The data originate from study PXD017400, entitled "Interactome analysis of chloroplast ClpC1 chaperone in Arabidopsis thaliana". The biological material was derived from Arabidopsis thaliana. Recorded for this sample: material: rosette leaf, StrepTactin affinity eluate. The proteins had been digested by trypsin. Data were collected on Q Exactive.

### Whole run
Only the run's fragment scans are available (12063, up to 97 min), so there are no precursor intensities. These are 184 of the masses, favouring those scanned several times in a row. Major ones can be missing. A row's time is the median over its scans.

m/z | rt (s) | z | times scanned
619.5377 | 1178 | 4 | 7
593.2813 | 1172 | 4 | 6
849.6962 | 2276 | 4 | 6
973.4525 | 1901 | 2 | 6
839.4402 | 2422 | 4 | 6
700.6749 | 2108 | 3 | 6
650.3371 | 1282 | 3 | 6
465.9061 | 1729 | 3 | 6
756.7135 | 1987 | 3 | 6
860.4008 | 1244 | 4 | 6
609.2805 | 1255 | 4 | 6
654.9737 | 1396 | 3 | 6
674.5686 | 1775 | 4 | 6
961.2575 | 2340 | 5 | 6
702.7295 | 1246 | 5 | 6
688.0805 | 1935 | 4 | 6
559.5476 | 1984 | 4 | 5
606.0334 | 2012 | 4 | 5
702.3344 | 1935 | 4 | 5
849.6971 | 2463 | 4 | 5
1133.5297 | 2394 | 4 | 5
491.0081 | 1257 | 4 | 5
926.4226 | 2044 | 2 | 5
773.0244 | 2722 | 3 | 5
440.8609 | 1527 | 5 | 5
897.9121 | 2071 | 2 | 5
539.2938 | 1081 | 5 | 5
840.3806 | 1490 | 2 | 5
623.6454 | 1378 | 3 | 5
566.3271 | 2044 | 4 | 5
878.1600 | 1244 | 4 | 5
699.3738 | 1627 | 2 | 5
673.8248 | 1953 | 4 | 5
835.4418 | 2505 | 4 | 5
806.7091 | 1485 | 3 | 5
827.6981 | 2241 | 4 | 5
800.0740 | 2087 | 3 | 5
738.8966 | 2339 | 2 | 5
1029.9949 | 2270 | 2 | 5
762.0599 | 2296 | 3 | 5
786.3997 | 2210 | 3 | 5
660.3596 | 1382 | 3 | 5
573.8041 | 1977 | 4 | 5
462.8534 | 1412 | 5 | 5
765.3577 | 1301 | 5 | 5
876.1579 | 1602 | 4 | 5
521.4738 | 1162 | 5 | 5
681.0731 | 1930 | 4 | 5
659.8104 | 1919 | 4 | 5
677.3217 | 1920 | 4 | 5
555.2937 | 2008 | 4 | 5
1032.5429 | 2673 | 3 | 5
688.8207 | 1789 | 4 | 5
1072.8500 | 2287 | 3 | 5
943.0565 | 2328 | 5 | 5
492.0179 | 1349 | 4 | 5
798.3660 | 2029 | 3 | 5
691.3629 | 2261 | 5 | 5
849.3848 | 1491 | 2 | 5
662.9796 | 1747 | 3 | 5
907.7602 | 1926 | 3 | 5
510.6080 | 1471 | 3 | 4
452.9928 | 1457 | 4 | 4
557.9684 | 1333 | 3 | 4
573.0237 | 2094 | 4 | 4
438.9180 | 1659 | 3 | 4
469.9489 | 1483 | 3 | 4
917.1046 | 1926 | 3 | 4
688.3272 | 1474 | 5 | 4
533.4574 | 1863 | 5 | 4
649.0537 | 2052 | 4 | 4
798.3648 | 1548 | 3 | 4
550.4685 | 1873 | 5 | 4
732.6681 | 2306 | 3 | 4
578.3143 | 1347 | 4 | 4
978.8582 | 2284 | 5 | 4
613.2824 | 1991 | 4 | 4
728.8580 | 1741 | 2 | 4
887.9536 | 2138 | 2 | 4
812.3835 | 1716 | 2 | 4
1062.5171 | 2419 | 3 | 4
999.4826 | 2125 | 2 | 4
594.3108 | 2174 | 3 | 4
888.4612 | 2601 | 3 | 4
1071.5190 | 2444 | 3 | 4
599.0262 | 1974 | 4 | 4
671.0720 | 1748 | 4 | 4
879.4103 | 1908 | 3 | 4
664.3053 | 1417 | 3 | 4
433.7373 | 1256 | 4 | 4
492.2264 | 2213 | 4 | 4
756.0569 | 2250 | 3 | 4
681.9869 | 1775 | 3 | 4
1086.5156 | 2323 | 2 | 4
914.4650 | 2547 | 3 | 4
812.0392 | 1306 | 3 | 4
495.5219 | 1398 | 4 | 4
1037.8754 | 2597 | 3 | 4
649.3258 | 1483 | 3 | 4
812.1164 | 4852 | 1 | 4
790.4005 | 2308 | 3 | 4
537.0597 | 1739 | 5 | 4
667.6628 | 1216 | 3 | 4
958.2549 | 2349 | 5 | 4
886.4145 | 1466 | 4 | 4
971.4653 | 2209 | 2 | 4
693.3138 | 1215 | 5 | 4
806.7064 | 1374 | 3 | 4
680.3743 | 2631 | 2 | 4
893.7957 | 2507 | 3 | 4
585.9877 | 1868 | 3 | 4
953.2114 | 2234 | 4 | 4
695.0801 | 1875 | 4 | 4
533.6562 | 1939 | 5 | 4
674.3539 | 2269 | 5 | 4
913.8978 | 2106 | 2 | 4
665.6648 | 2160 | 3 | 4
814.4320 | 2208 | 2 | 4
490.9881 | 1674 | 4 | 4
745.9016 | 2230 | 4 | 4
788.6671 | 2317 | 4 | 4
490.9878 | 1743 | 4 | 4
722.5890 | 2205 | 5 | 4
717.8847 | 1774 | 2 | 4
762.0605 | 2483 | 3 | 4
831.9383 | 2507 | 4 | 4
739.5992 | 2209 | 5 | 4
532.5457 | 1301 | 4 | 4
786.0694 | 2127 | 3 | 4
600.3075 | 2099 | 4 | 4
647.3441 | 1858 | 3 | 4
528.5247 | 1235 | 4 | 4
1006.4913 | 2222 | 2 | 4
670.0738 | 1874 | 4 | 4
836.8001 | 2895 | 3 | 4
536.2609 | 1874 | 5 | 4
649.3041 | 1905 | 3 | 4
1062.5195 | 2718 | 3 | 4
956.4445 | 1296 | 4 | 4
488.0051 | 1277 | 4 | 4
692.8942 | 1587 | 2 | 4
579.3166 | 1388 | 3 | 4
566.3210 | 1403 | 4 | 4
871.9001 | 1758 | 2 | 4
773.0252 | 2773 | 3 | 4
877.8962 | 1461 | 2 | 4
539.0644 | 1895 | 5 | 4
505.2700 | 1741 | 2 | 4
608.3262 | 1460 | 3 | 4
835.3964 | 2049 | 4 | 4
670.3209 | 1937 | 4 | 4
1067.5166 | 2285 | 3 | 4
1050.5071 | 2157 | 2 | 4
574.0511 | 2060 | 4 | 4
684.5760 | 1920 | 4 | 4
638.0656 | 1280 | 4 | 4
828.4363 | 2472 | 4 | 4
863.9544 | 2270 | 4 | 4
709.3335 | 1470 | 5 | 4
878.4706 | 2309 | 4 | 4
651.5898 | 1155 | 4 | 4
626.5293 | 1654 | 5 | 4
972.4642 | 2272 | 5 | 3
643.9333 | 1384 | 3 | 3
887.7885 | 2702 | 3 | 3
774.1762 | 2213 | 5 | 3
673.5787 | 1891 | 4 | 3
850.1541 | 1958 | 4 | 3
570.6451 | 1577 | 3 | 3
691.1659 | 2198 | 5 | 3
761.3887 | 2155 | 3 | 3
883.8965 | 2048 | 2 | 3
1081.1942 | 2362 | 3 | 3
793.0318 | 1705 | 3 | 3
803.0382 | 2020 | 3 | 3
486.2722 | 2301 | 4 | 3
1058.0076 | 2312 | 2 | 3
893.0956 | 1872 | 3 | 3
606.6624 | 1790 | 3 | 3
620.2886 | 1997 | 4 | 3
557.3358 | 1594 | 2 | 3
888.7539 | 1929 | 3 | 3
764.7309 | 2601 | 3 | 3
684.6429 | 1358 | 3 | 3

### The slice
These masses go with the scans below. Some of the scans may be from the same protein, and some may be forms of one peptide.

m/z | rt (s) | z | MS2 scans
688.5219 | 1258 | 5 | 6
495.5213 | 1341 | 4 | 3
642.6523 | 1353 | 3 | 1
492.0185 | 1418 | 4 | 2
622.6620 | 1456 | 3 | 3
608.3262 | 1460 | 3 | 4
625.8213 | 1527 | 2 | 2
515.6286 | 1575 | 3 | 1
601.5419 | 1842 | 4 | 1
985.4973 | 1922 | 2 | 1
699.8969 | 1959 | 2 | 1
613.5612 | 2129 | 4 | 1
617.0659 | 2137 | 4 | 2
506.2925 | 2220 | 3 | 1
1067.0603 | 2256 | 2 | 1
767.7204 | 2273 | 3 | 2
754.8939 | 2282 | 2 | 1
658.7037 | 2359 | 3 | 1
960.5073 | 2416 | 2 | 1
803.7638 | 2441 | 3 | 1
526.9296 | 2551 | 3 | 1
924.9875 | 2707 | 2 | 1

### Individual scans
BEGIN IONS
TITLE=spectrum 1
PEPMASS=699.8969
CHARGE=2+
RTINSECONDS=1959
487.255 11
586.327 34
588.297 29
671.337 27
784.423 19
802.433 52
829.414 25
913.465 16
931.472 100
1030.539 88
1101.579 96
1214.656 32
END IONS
Top hit: ALLAVETLTENPK (0.99)
Labelled peaks: y4 at 487.255, y5 at 588.297, y7-H2O at 784.423, y7 at 802.433, y8-H2O at 913.465, y8 at 931.472, y9 at 1030.539, y10 at 1101.579, y11 at 1214.656

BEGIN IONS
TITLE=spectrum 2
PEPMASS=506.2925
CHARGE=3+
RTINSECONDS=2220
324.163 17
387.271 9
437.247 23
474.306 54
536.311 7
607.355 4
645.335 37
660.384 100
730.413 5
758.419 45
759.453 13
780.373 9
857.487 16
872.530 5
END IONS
Top hit: IHAPPELVWSIVR (0.90)
Labelled peaks: y3 at 387.271, y4 at 474.306, int(PPELV) at 536.311, b6 at 645.335, y5 at 660.384, b7 at 758.419, y6 at 759.453, b8 at 857.487, y7 at 872.530

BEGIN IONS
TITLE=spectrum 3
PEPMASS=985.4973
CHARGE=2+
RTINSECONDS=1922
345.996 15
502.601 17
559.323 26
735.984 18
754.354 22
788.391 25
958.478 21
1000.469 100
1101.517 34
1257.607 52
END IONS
Top hit: AIVNSDLGVTPN(deam)NDGDVIR (0.85)
Labelled peaks: y5 at 559.323, y7 at 788.391, y9 at 1000.469, y10 at 1101.517, y12 at 1257.607

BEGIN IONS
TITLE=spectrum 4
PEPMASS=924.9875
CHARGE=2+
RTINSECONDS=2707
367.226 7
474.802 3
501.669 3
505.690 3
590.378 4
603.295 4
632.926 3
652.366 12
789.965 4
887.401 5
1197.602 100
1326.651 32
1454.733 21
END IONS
Top hit: HNNVSGARTLFEKFTK (0.60)
Labelled peaks: y5 at 652.366, b11 at 1197.602, b12 at 1326.651, b13 at 1454.733

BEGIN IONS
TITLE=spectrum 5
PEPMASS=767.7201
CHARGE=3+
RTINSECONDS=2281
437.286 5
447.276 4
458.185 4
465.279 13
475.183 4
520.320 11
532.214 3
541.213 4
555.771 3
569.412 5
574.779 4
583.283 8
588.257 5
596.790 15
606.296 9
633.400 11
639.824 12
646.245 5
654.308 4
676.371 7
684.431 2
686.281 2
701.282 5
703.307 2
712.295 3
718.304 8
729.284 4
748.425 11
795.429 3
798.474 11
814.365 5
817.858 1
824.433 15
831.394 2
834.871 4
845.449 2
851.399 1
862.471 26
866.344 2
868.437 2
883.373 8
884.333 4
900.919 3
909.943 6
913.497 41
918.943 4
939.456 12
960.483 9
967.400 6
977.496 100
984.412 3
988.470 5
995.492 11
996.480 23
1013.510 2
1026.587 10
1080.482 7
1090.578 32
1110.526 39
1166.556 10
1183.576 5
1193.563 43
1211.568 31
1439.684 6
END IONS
Top hit: no confident match

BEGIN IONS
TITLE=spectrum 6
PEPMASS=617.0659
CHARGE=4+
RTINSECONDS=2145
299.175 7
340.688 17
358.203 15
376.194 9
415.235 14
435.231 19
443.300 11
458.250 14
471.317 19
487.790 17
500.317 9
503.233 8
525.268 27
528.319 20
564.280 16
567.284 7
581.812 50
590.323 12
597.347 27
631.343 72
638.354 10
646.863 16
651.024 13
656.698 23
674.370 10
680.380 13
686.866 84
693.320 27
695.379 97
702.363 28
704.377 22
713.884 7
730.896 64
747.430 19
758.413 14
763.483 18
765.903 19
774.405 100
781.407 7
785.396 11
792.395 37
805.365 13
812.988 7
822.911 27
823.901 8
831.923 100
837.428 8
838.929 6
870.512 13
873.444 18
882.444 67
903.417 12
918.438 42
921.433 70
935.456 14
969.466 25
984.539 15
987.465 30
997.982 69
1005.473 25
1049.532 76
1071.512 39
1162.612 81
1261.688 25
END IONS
Top hit: LPLFGC(pam)TDSAQVLKEVEEC(cam)KK (0.90)
Labelled peaks: int(PLFG) at 415.235, y3 at 435.231, y8^2 at 525.268, b5 at 528.319, y4 at 564.280, y9^2 at 581.812, y10^2 at 631.343, a6 at 674.370, y11-NH3^2 at 686.866, y5 at 693.320, y11^2 at 695.379, b6 at 702.363, y12^2 at 730.896, y13-NH3^2 at 765.903, y13^2 at 774.405, b7-H2O at 785.396, y6 at 792.395, y14-H2O^2 at 822.911, y14^2 at 831.923, b15^2 at 837.428, y15-H2O^2 at 873.444, y15^2 at 882.444, y7-H2O at 903.417, b8 at 918.438, y7 at 921.433, y16^2 at 969.466, b9-H2O at 987.465, y17^2 at 997.982, b9 at 1005.473, y8 at 1049.532, y18^2 at 1071.512, y9 at 1162.612, y10 at 1261.688

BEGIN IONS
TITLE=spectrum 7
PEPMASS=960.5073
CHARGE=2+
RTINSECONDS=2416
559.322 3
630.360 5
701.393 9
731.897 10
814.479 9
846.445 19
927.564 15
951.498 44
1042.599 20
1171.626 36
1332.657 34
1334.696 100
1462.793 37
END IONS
Top hit: EVTGAKYEDLLAAIEAAR (0.99)
Labelled peaks: y5 at 559.322, y6 at 630.360, y7 at 701.393, y13^2 at 731.897, y8 at 814.479, y16^2 at 846.445, y9 at 927.564, p-H2O^2 at 951.498, y10 at 1042.599, y11 at 1171.626, y12 at 1334.696, y13 at 1462.793

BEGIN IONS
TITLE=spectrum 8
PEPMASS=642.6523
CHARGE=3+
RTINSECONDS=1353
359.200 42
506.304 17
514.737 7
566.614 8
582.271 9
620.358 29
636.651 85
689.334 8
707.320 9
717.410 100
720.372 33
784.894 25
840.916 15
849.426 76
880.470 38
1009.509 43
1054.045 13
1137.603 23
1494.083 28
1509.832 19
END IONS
Top hit: EVEEC(cam)K(me)KEYPNAFIR (0.80); or EVEEC(cam)KK(me)EYPNAFIR (0.05)
Localization is not certain.
Labelled peaks for the first candidate: y6^2 at 359.200, y4 at 506.304, b8-H2O^2 at 514.737, y13^3 at 566.614, y5 at 620.358, p-H2O^3 at 636.651, y6 at 717.410, y11^2 at 720.372, y12^2 at 784.894, y13-NH3^2 at 840.916, y13^2 at 849.426, y7 at 880.470, y8 at 1009.509, y9 at 1137.603

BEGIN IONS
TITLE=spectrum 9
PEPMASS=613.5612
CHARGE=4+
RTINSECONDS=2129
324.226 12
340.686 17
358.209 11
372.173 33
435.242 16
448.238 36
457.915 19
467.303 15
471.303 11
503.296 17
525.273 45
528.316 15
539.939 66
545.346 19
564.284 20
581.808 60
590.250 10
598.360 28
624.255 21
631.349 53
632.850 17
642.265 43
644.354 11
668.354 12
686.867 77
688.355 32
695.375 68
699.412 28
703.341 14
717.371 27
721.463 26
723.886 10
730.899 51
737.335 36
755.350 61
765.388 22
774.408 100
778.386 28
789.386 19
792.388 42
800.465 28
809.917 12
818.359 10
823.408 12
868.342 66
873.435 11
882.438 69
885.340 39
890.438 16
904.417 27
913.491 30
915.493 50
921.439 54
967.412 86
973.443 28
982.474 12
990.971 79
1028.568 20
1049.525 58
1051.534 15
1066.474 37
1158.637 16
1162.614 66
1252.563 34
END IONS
Compared with scan 6, the neutral mass is about 14.02 Da lighter. Shared peaks include that scan's y8^2, y9, y9^2, y10^2, y11^2, y12^2, y13^2 and y15^2. Shifted by that mass, divided by the ion's charge: that scan's b6 to 688.355, b8 to 904.417, y17^2 to 990.971.
Top hit: LPLFGC(cam)TDSAQVLKEVEEC(cam)KK (0.99)
Labelled peaks: b3 at 324.226, y3 at 435.242, b4 at 471.303, y8^2 at 525.273, b5 at 528.316, y4 at 564.284, y9^2 at 581.808, y10^2 at 631.349, y11-NH3^2 at 686.867, b6 at 688.355, y11^2 at 695.375, y12^2 at 730.899, y13-H2O^2 at 765.388, y13^2 at 774.408, b7 at 789.386, y6 at 792.388, y14-NH3^2 at 823.408, y15-H2O^2 at 873.435, y15^2 at 882.438, b8 at 904.417, y7 at 921.439, b9-H2O at 973.443, y17-NH3^2 at 982.474, y17^2 at 990.971, y8 at 1049.525, y9 at 1162.614

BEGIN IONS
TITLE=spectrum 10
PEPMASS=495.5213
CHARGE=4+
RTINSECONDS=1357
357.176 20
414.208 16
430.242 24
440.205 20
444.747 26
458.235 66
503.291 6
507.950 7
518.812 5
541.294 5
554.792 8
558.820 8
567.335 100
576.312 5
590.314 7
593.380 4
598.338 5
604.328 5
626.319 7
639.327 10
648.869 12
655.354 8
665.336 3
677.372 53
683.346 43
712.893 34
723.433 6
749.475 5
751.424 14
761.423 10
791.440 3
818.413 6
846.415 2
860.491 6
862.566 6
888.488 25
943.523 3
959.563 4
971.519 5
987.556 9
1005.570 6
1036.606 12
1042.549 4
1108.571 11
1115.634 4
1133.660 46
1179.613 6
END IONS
Top hit: RAETPAGYPC(pam)IRPIHVK (0.90)
Labelled peaks: a4 at 430.242, b4 at 458.235, y13^3 at 507.950, y8^2 at 518.812, int(PC(pam)IR) at 541.294, y9-NH3^2 at 558.820, y9^2 at 567.335, y5 at 593.380, b6 at 626.319, y10^2 at 648.869, a7 at 655.354, b7-H2O at 665.336, y11^2 at 677.372, b7 at 683.346, y12^2 at 712.893, y6 at 749.475, int(PC(pam)IRPI) at 751.424, y13^2 at 761.423, a8 at 818.413, b8 at 846.415, y7 at 862.566, y8 at 1036.606, y9 at 1133.660

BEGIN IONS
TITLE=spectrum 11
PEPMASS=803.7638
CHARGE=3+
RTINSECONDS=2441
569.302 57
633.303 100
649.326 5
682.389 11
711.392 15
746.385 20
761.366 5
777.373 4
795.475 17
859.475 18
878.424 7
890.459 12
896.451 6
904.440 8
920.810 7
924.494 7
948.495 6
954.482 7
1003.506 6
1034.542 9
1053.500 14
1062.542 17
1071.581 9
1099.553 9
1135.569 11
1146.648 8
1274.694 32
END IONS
Top hit: VLATLYEKDLQFELIPVDM(ox)R (0.90)
Labelled peaks: y5-CH4SO at 569.302, y5 at 633.303, y6-CH4SO at 682.389, b12^2 at 711.392, y6 at 746.385, y7-CH4SO at 795.475, y7 at 859.475, y9-CH4SO at 1071.581, y9 at 1135.569, b10 at 1146.648, b11 at 1274.694

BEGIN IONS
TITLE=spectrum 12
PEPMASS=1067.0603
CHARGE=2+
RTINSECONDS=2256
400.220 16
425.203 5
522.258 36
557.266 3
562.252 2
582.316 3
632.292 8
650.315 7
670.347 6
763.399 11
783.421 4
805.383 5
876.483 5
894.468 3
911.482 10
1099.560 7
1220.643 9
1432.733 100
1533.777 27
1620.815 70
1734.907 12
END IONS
Top hit: SIAQISTPDGSSLLLQPYDK (0.99)
Labelled peaks: b4 at 400.220, y3 at 425.203, y4 at 522.258, y10^2 at 582.316, y5 at 650.315, y6 at 763.399, y7 at 876.483, y11 at 1220.643, y13 at 1432.733, y14 at 1533.777, y15 at 1620.815

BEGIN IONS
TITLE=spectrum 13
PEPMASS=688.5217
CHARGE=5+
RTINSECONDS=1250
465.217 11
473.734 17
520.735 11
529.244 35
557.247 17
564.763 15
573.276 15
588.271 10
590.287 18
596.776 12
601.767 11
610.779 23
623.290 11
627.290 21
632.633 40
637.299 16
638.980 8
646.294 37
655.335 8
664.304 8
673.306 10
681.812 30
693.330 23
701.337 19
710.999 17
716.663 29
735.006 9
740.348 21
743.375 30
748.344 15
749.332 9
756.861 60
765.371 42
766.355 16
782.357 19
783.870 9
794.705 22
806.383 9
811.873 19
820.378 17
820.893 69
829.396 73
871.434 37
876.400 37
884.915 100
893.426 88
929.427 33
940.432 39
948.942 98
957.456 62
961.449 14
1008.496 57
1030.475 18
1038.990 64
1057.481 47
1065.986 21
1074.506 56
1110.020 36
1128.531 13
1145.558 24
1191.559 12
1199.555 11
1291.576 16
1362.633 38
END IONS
Top hit: not identified

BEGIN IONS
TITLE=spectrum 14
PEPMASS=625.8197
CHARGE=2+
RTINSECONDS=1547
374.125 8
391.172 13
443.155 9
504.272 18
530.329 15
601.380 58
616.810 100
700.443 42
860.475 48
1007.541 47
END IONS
Top hit: QDFC(cam)VANLKR (0.90)
Labelled peaks: y8^2 at 504.272, y5 at 601.380, p-H2O^2 at 616.810, y6 at 700.443, y7 at 860.475, y8 at 1007.541

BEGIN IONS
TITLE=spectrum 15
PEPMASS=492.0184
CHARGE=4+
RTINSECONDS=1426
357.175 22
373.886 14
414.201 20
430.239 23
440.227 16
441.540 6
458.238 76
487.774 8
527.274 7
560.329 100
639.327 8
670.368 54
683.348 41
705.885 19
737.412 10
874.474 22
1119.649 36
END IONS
Against scan 10, this peptide measures about 14.01 Da lighter. The peaks in common include that scan's b4 and b7. Moved by the same mass, divided by the ion's charge: that scan's y9 to 1119.649, y9^2 to 560.329, y11^2 to 670.368, y12^2 to 705.885.
Top hit: RAETPAGYPC(cam)IRPIHVK (0.90)
Labelled peaks: y9^3 at 373.886, a4 at 430.239, b4-H2O at 440.227, b4 at 458.238, int(PC(cam)IR) at 527.274, y9^2 at 560.329, y11^2 at 670.368, b7 at 683.348, y12^2 at 705.885, int(PC(cam)IRPI) at 737.412, y9 at 1119.649

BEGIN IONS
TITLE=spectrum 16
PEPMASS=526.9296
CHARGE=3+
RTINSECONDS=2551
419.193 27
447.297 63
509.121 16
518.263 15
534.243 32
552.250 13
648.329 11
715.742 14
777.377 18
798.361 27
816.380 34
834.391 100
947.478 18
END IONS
Top hit: AEAFVNLGEPNIPIA, carrying an aluminium ion in place of three protons (+23.958 Da) at an undetermined site (0.40)
Labelled peaks: b4 at 419.193, b5 at 518.263, y7 at 777.377, y8-H2O at 816.380, y8 at 834.391, y9 at 947.478

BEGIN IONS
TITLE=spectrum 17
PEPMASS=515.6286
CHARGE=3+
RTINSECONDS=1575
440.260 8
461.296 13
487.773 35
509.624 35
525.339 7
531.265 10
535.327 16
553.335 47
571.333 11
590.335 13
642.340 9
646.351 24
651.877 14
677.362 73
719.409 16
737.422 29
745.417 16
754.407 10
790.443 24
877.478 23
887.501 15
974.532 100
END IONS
Top hit: EISKIPSLSEKWK (0.99)
Labelled peaks: y3 at 461.296, y8^2 at 487.773, p-H2O^3 at 509.624, b5-H2O at 553.335, y4 at 590.335, y11^2 at 651.877, y5 at 677.362, b7-H2O at 737.422, y6 at 790.443, y7 at 877.478, y8 at 974.532

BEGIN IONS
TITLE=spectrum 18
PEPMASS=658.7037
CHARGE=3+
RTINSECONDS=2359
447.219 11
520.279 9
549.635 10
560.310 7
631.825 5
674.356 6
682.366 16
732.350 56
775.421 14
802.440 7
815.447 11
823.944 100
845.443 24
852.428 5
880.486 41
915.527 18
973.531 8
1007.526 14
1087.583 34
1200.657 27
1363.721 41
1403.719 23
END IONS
Top hit: TLLPSVYLNKLPDEFPK (0.99)
Labelled peaks: y4 at 520.279, y14^3 at 549.635, int(PSVYL) at 560.310, int(PSVYLN) at 674.356, y11^2 at 682.366, y6 at 732.350, y13^2 at 775.421, y14^2 at 823.944, y7 at 845.443, y15^2 at 880.486, y8 at 973.531, y9 at 1087.583, y10 at 1200.657, y11 at 1363.721

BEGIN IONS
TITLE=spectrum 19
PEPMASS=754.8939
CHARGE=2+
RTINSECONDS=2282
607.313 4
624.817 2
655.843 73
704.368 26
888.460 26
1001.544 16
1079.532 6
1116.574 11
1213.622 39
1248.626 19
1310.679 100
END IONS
Top hit: TPPPDLPSMLLDGR (0.90)
Labelled peaks: y11^2 at 607.313, y12^2 at 655.843, y6 at 704.368, y8 at 888.460, y9 at 1001.544, y10 at 1116.574, y11 at 1213.622, y12 at 1310.679

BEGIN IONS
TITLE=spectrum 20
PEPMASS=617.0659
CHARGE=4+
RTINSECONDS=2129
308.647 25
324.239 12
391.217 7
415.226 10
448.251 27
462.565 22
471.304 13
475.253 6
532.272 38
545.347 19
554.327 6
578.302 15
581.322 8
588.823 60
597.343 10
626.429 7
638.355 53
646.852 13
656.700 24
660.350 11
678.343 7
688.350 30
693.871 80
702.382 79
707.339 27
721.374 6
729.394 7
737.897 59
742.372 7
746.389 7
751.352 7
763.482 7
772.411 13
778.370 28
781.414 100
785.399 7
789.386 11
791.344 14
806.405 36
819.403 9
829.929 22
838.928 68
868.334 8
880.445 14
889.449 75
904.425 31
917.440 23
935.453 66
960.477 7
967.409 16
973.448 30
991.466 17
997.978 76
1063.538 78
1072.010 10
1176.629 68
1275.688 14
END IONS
Top hit: LPLFGC(cam)TDSAQVLKEVEE(me)C(cam)KK (0.40); or LPLFGC(cam)TDSAQVLKEVEEC(cam)K(me)K (0.40); or LPLFGC(cam)TDSAQVLKEVE(me)EC(cam)KK (0.05)
Localization is not certain.
Labelled peaks for the first candidate: b4 at 471.304, y8^2 at 532.272, y4 at 578.302, y9^2 at 588.823, y10^2 at 638.355, a6 at 660.350, b6 at 688.350, y11-NH3^2 at 693.871, y11^2 at 702.382, y5 at 707.339, y12-NH3^2 at 729.394, y12^2 at 737.897, y13-H2O^2 at 772.411, y13^2 at 781.414, b7 at 789.386, y6 at 806.405, y14-H2O^2 at 829.929, y14^2 at 838.928, y15-H2O^2 at 880.445, y15^2 at 889.449, b8 at 904.425, y7-H2O at 917.440, y7 at 935.453, y16-H2O^2 at 960.477, b9-H2O at 973.448, b9 at 991.466, y17^2 at 997.978, y8 at 1063.538, y9 at 1176.629, y10 at 1275.688

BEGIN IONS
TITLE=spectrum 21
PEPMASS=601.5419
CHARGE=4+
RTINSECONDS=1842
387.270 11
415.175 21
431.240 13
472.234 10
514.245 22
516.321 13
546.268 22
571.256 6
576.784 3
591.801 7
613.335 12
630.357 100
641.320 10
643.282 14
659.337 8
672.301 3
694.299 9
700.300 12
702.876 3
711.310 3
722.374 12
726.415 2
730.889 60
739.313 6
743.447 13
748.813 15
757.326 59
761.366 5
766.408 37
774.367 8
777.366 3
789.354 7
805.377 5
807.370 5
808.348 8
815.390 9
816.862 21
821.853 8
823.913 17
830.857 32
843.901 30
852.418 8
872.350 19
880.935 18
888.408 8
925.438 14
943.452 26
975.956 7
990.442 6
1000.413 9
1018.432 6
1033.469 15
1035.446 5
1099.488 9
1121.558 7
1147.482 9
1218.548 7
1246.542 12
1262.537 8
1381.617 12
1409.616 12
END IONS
Top hit: NHYVEGGDAGNRENFINELVR (0.99)
Labelled peaks: y3 at 387.270, b3 at 415.175, b4 at 514.245, y4 at 516.321, y5-NH3 at 613.335, y5 at 630.357, b5 at 643.282, b6 at 700.300, y12-NH3^2 at 722.374, y6-NH3 at 726.415, y12^2 at 730.889, b7-H2O at 739.313, y6 at 743.447, b14-NH3^2 at 748.813, b7 at 757.326, y13^2 at 766.408, y14-NH3^2 at 815.390, b15-H2O^2 at 821.853, y14^2 at 823.913, b15^2 at 830.857, y15-NH3^2 at 843.901, y15^2 at 852.418, b8 at 872.350, y16^2 at 880.935, b10 at 1000.413

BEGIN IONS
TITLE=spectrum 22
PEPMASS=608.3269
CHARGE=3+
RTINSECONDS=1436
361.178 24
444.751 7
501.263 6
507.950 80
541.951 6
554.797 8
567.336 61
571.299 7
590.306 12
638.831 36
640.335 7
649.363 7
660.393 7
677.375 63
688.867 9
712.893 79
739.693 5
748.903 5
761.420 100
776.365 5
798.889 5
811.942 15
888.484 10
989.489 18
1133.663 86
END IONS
Top hit: AETPAGYPC(cam)IR(me)PIHVK (0.35)
Labelled peaks: y13^3 at 507.950, y9^2 at 567.336, y11^2 at 677.375, y12^2 at 712.893, y13^2 at 761.420, y14^2 at 811.942, y9 at 1133.663

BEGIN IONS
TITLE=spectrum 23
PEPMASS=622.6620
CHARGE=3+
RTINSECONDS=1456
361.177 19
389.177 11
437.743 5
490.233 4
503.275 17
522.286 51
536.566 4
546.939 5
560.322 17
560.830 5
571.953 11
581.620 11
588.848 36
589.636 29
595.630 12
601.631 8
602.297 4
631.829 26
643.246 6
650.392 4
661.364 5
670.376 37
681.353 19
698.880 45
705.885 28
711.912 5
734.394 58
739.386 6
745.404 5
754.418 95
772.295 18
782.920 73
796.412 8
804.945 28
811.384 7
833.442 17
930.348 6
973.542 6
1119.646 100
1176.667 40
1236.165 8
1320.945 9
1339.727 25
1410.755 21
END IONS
Top hit: AETPAGYPC(cam)IRPIH(cam)VK (0.20); or (cam)-AETPAGYPC(cam)IRPIHVK (0.05); or AE(cam)TPAGYPC(cam)IRPIHVK (0.05)
Localization is not certain.
Labelled peaks for the first candidate: y13^3 at 522.286, y9^2 at 588.848, y5 at 650.392, y10^2 at 670.376, y11^2 at 698.880, y12^2 at 734.394, y13^2 at 782.920, y14^2 at 833.442, y9 at 1176.667, y10 at 1339.727

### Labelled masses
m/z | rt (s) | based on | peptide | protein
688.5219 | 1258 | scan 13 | unknown | -
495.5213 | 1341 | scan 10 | RAETPAGYPC(pam)IRPIHVK | GLP1
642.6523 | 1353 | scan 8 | EVEEC(cam)K(me)KEYPNAFIR (site uncertain) | RBCS-1A
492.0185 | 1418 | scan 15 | RAETPAGYPC(cam)IRPIHVK | GLP1
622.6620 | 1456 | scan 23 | AETPAGYPC(cam)IRPIH(cam)VK (only a guess) | GLP1, if the peptide is right
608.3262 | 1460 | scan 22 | AETPAGYPC(cam)IR(me)PIHVK (only a guess) | GLP1, if the peptide is right
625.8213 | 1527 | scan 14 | QDFC(cam)VANLKR | GLP1
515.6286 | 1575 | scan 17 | EISKIPSLSEKWK | rps14
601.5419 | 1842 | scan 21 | NHYVEGGDAGNRENFINELVR | RPL7C (or a close relative)
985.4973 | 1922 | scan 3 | AIVNSDLGVTPN(deam)NDGDVIR | RRF
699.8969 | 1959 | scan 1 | ALLAVETLTENPK | TUFA
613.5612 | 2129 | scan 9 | LPLFGC(cam)TDSAQVLKEVEEC(cam)KK | RBCS-1A (or a close relative)
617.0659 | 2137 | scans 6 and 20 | LPLFGC(pam)TDSAQVLKEVEEC(cam)KK | RBCS-1A (or a close relative)
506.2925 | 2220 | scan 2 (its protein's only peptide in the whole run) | IHAPPELVWSIVR | PYR1 (rests on one peptide)
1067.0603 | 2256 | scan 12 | SIAQISTPDGSSLLLQPYDK | RRF
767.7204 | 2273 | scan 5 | unknown | -
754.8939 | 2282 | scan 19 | TPPPDLPSMLLDGR | CLPR3
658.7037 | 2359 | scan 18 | TLLPSVYLNKLPDEFPK | UPP
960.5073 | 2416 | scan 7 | EVTGAKYEDLLAAIEAAR | Thioredoxin domain-containing protein (A0A5S9Y4N2)
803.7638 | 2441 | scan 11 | VLATLYEKDLQFELIPVDM(ox)R | GSTF8
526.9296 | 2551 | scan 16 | AEAFVNLGEPNIPIA plus an aluminium ion in place of three protons (+23.958 Da), site not determined (only a guess) | FSD3, if the peptide is right
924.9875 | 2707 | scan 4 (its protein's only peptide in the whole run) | HNNVSGARTLFEKFTK (uncertain) | PGR3, if the peptide is right (rests on one peptide)

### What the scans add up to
- Scans 3 and 12: 2 peptides of Ribosome-recycling factor, chloroplastic (RRF, Q9M1X0). These scans cover residues 143-162 and 171-189 of its 275 residues.
- Scans 6, 8, 9 and 20: 2 peptides of Ribulose bisphosphate carboxylase small subunit 1A, chloroplastic (RBCS-1A, P10795). These scans cover residues 127-155 of its 180 residues. 1 of the peptides could also come from a close relative.
- Scans 10, 14 and 15: 2 peptides of Germin-like protein subfamily 3 member 1 (GLP1, P94040). These scans cover residues 20-45 of its 208 residues. Scans 22 and 23 may belong here too.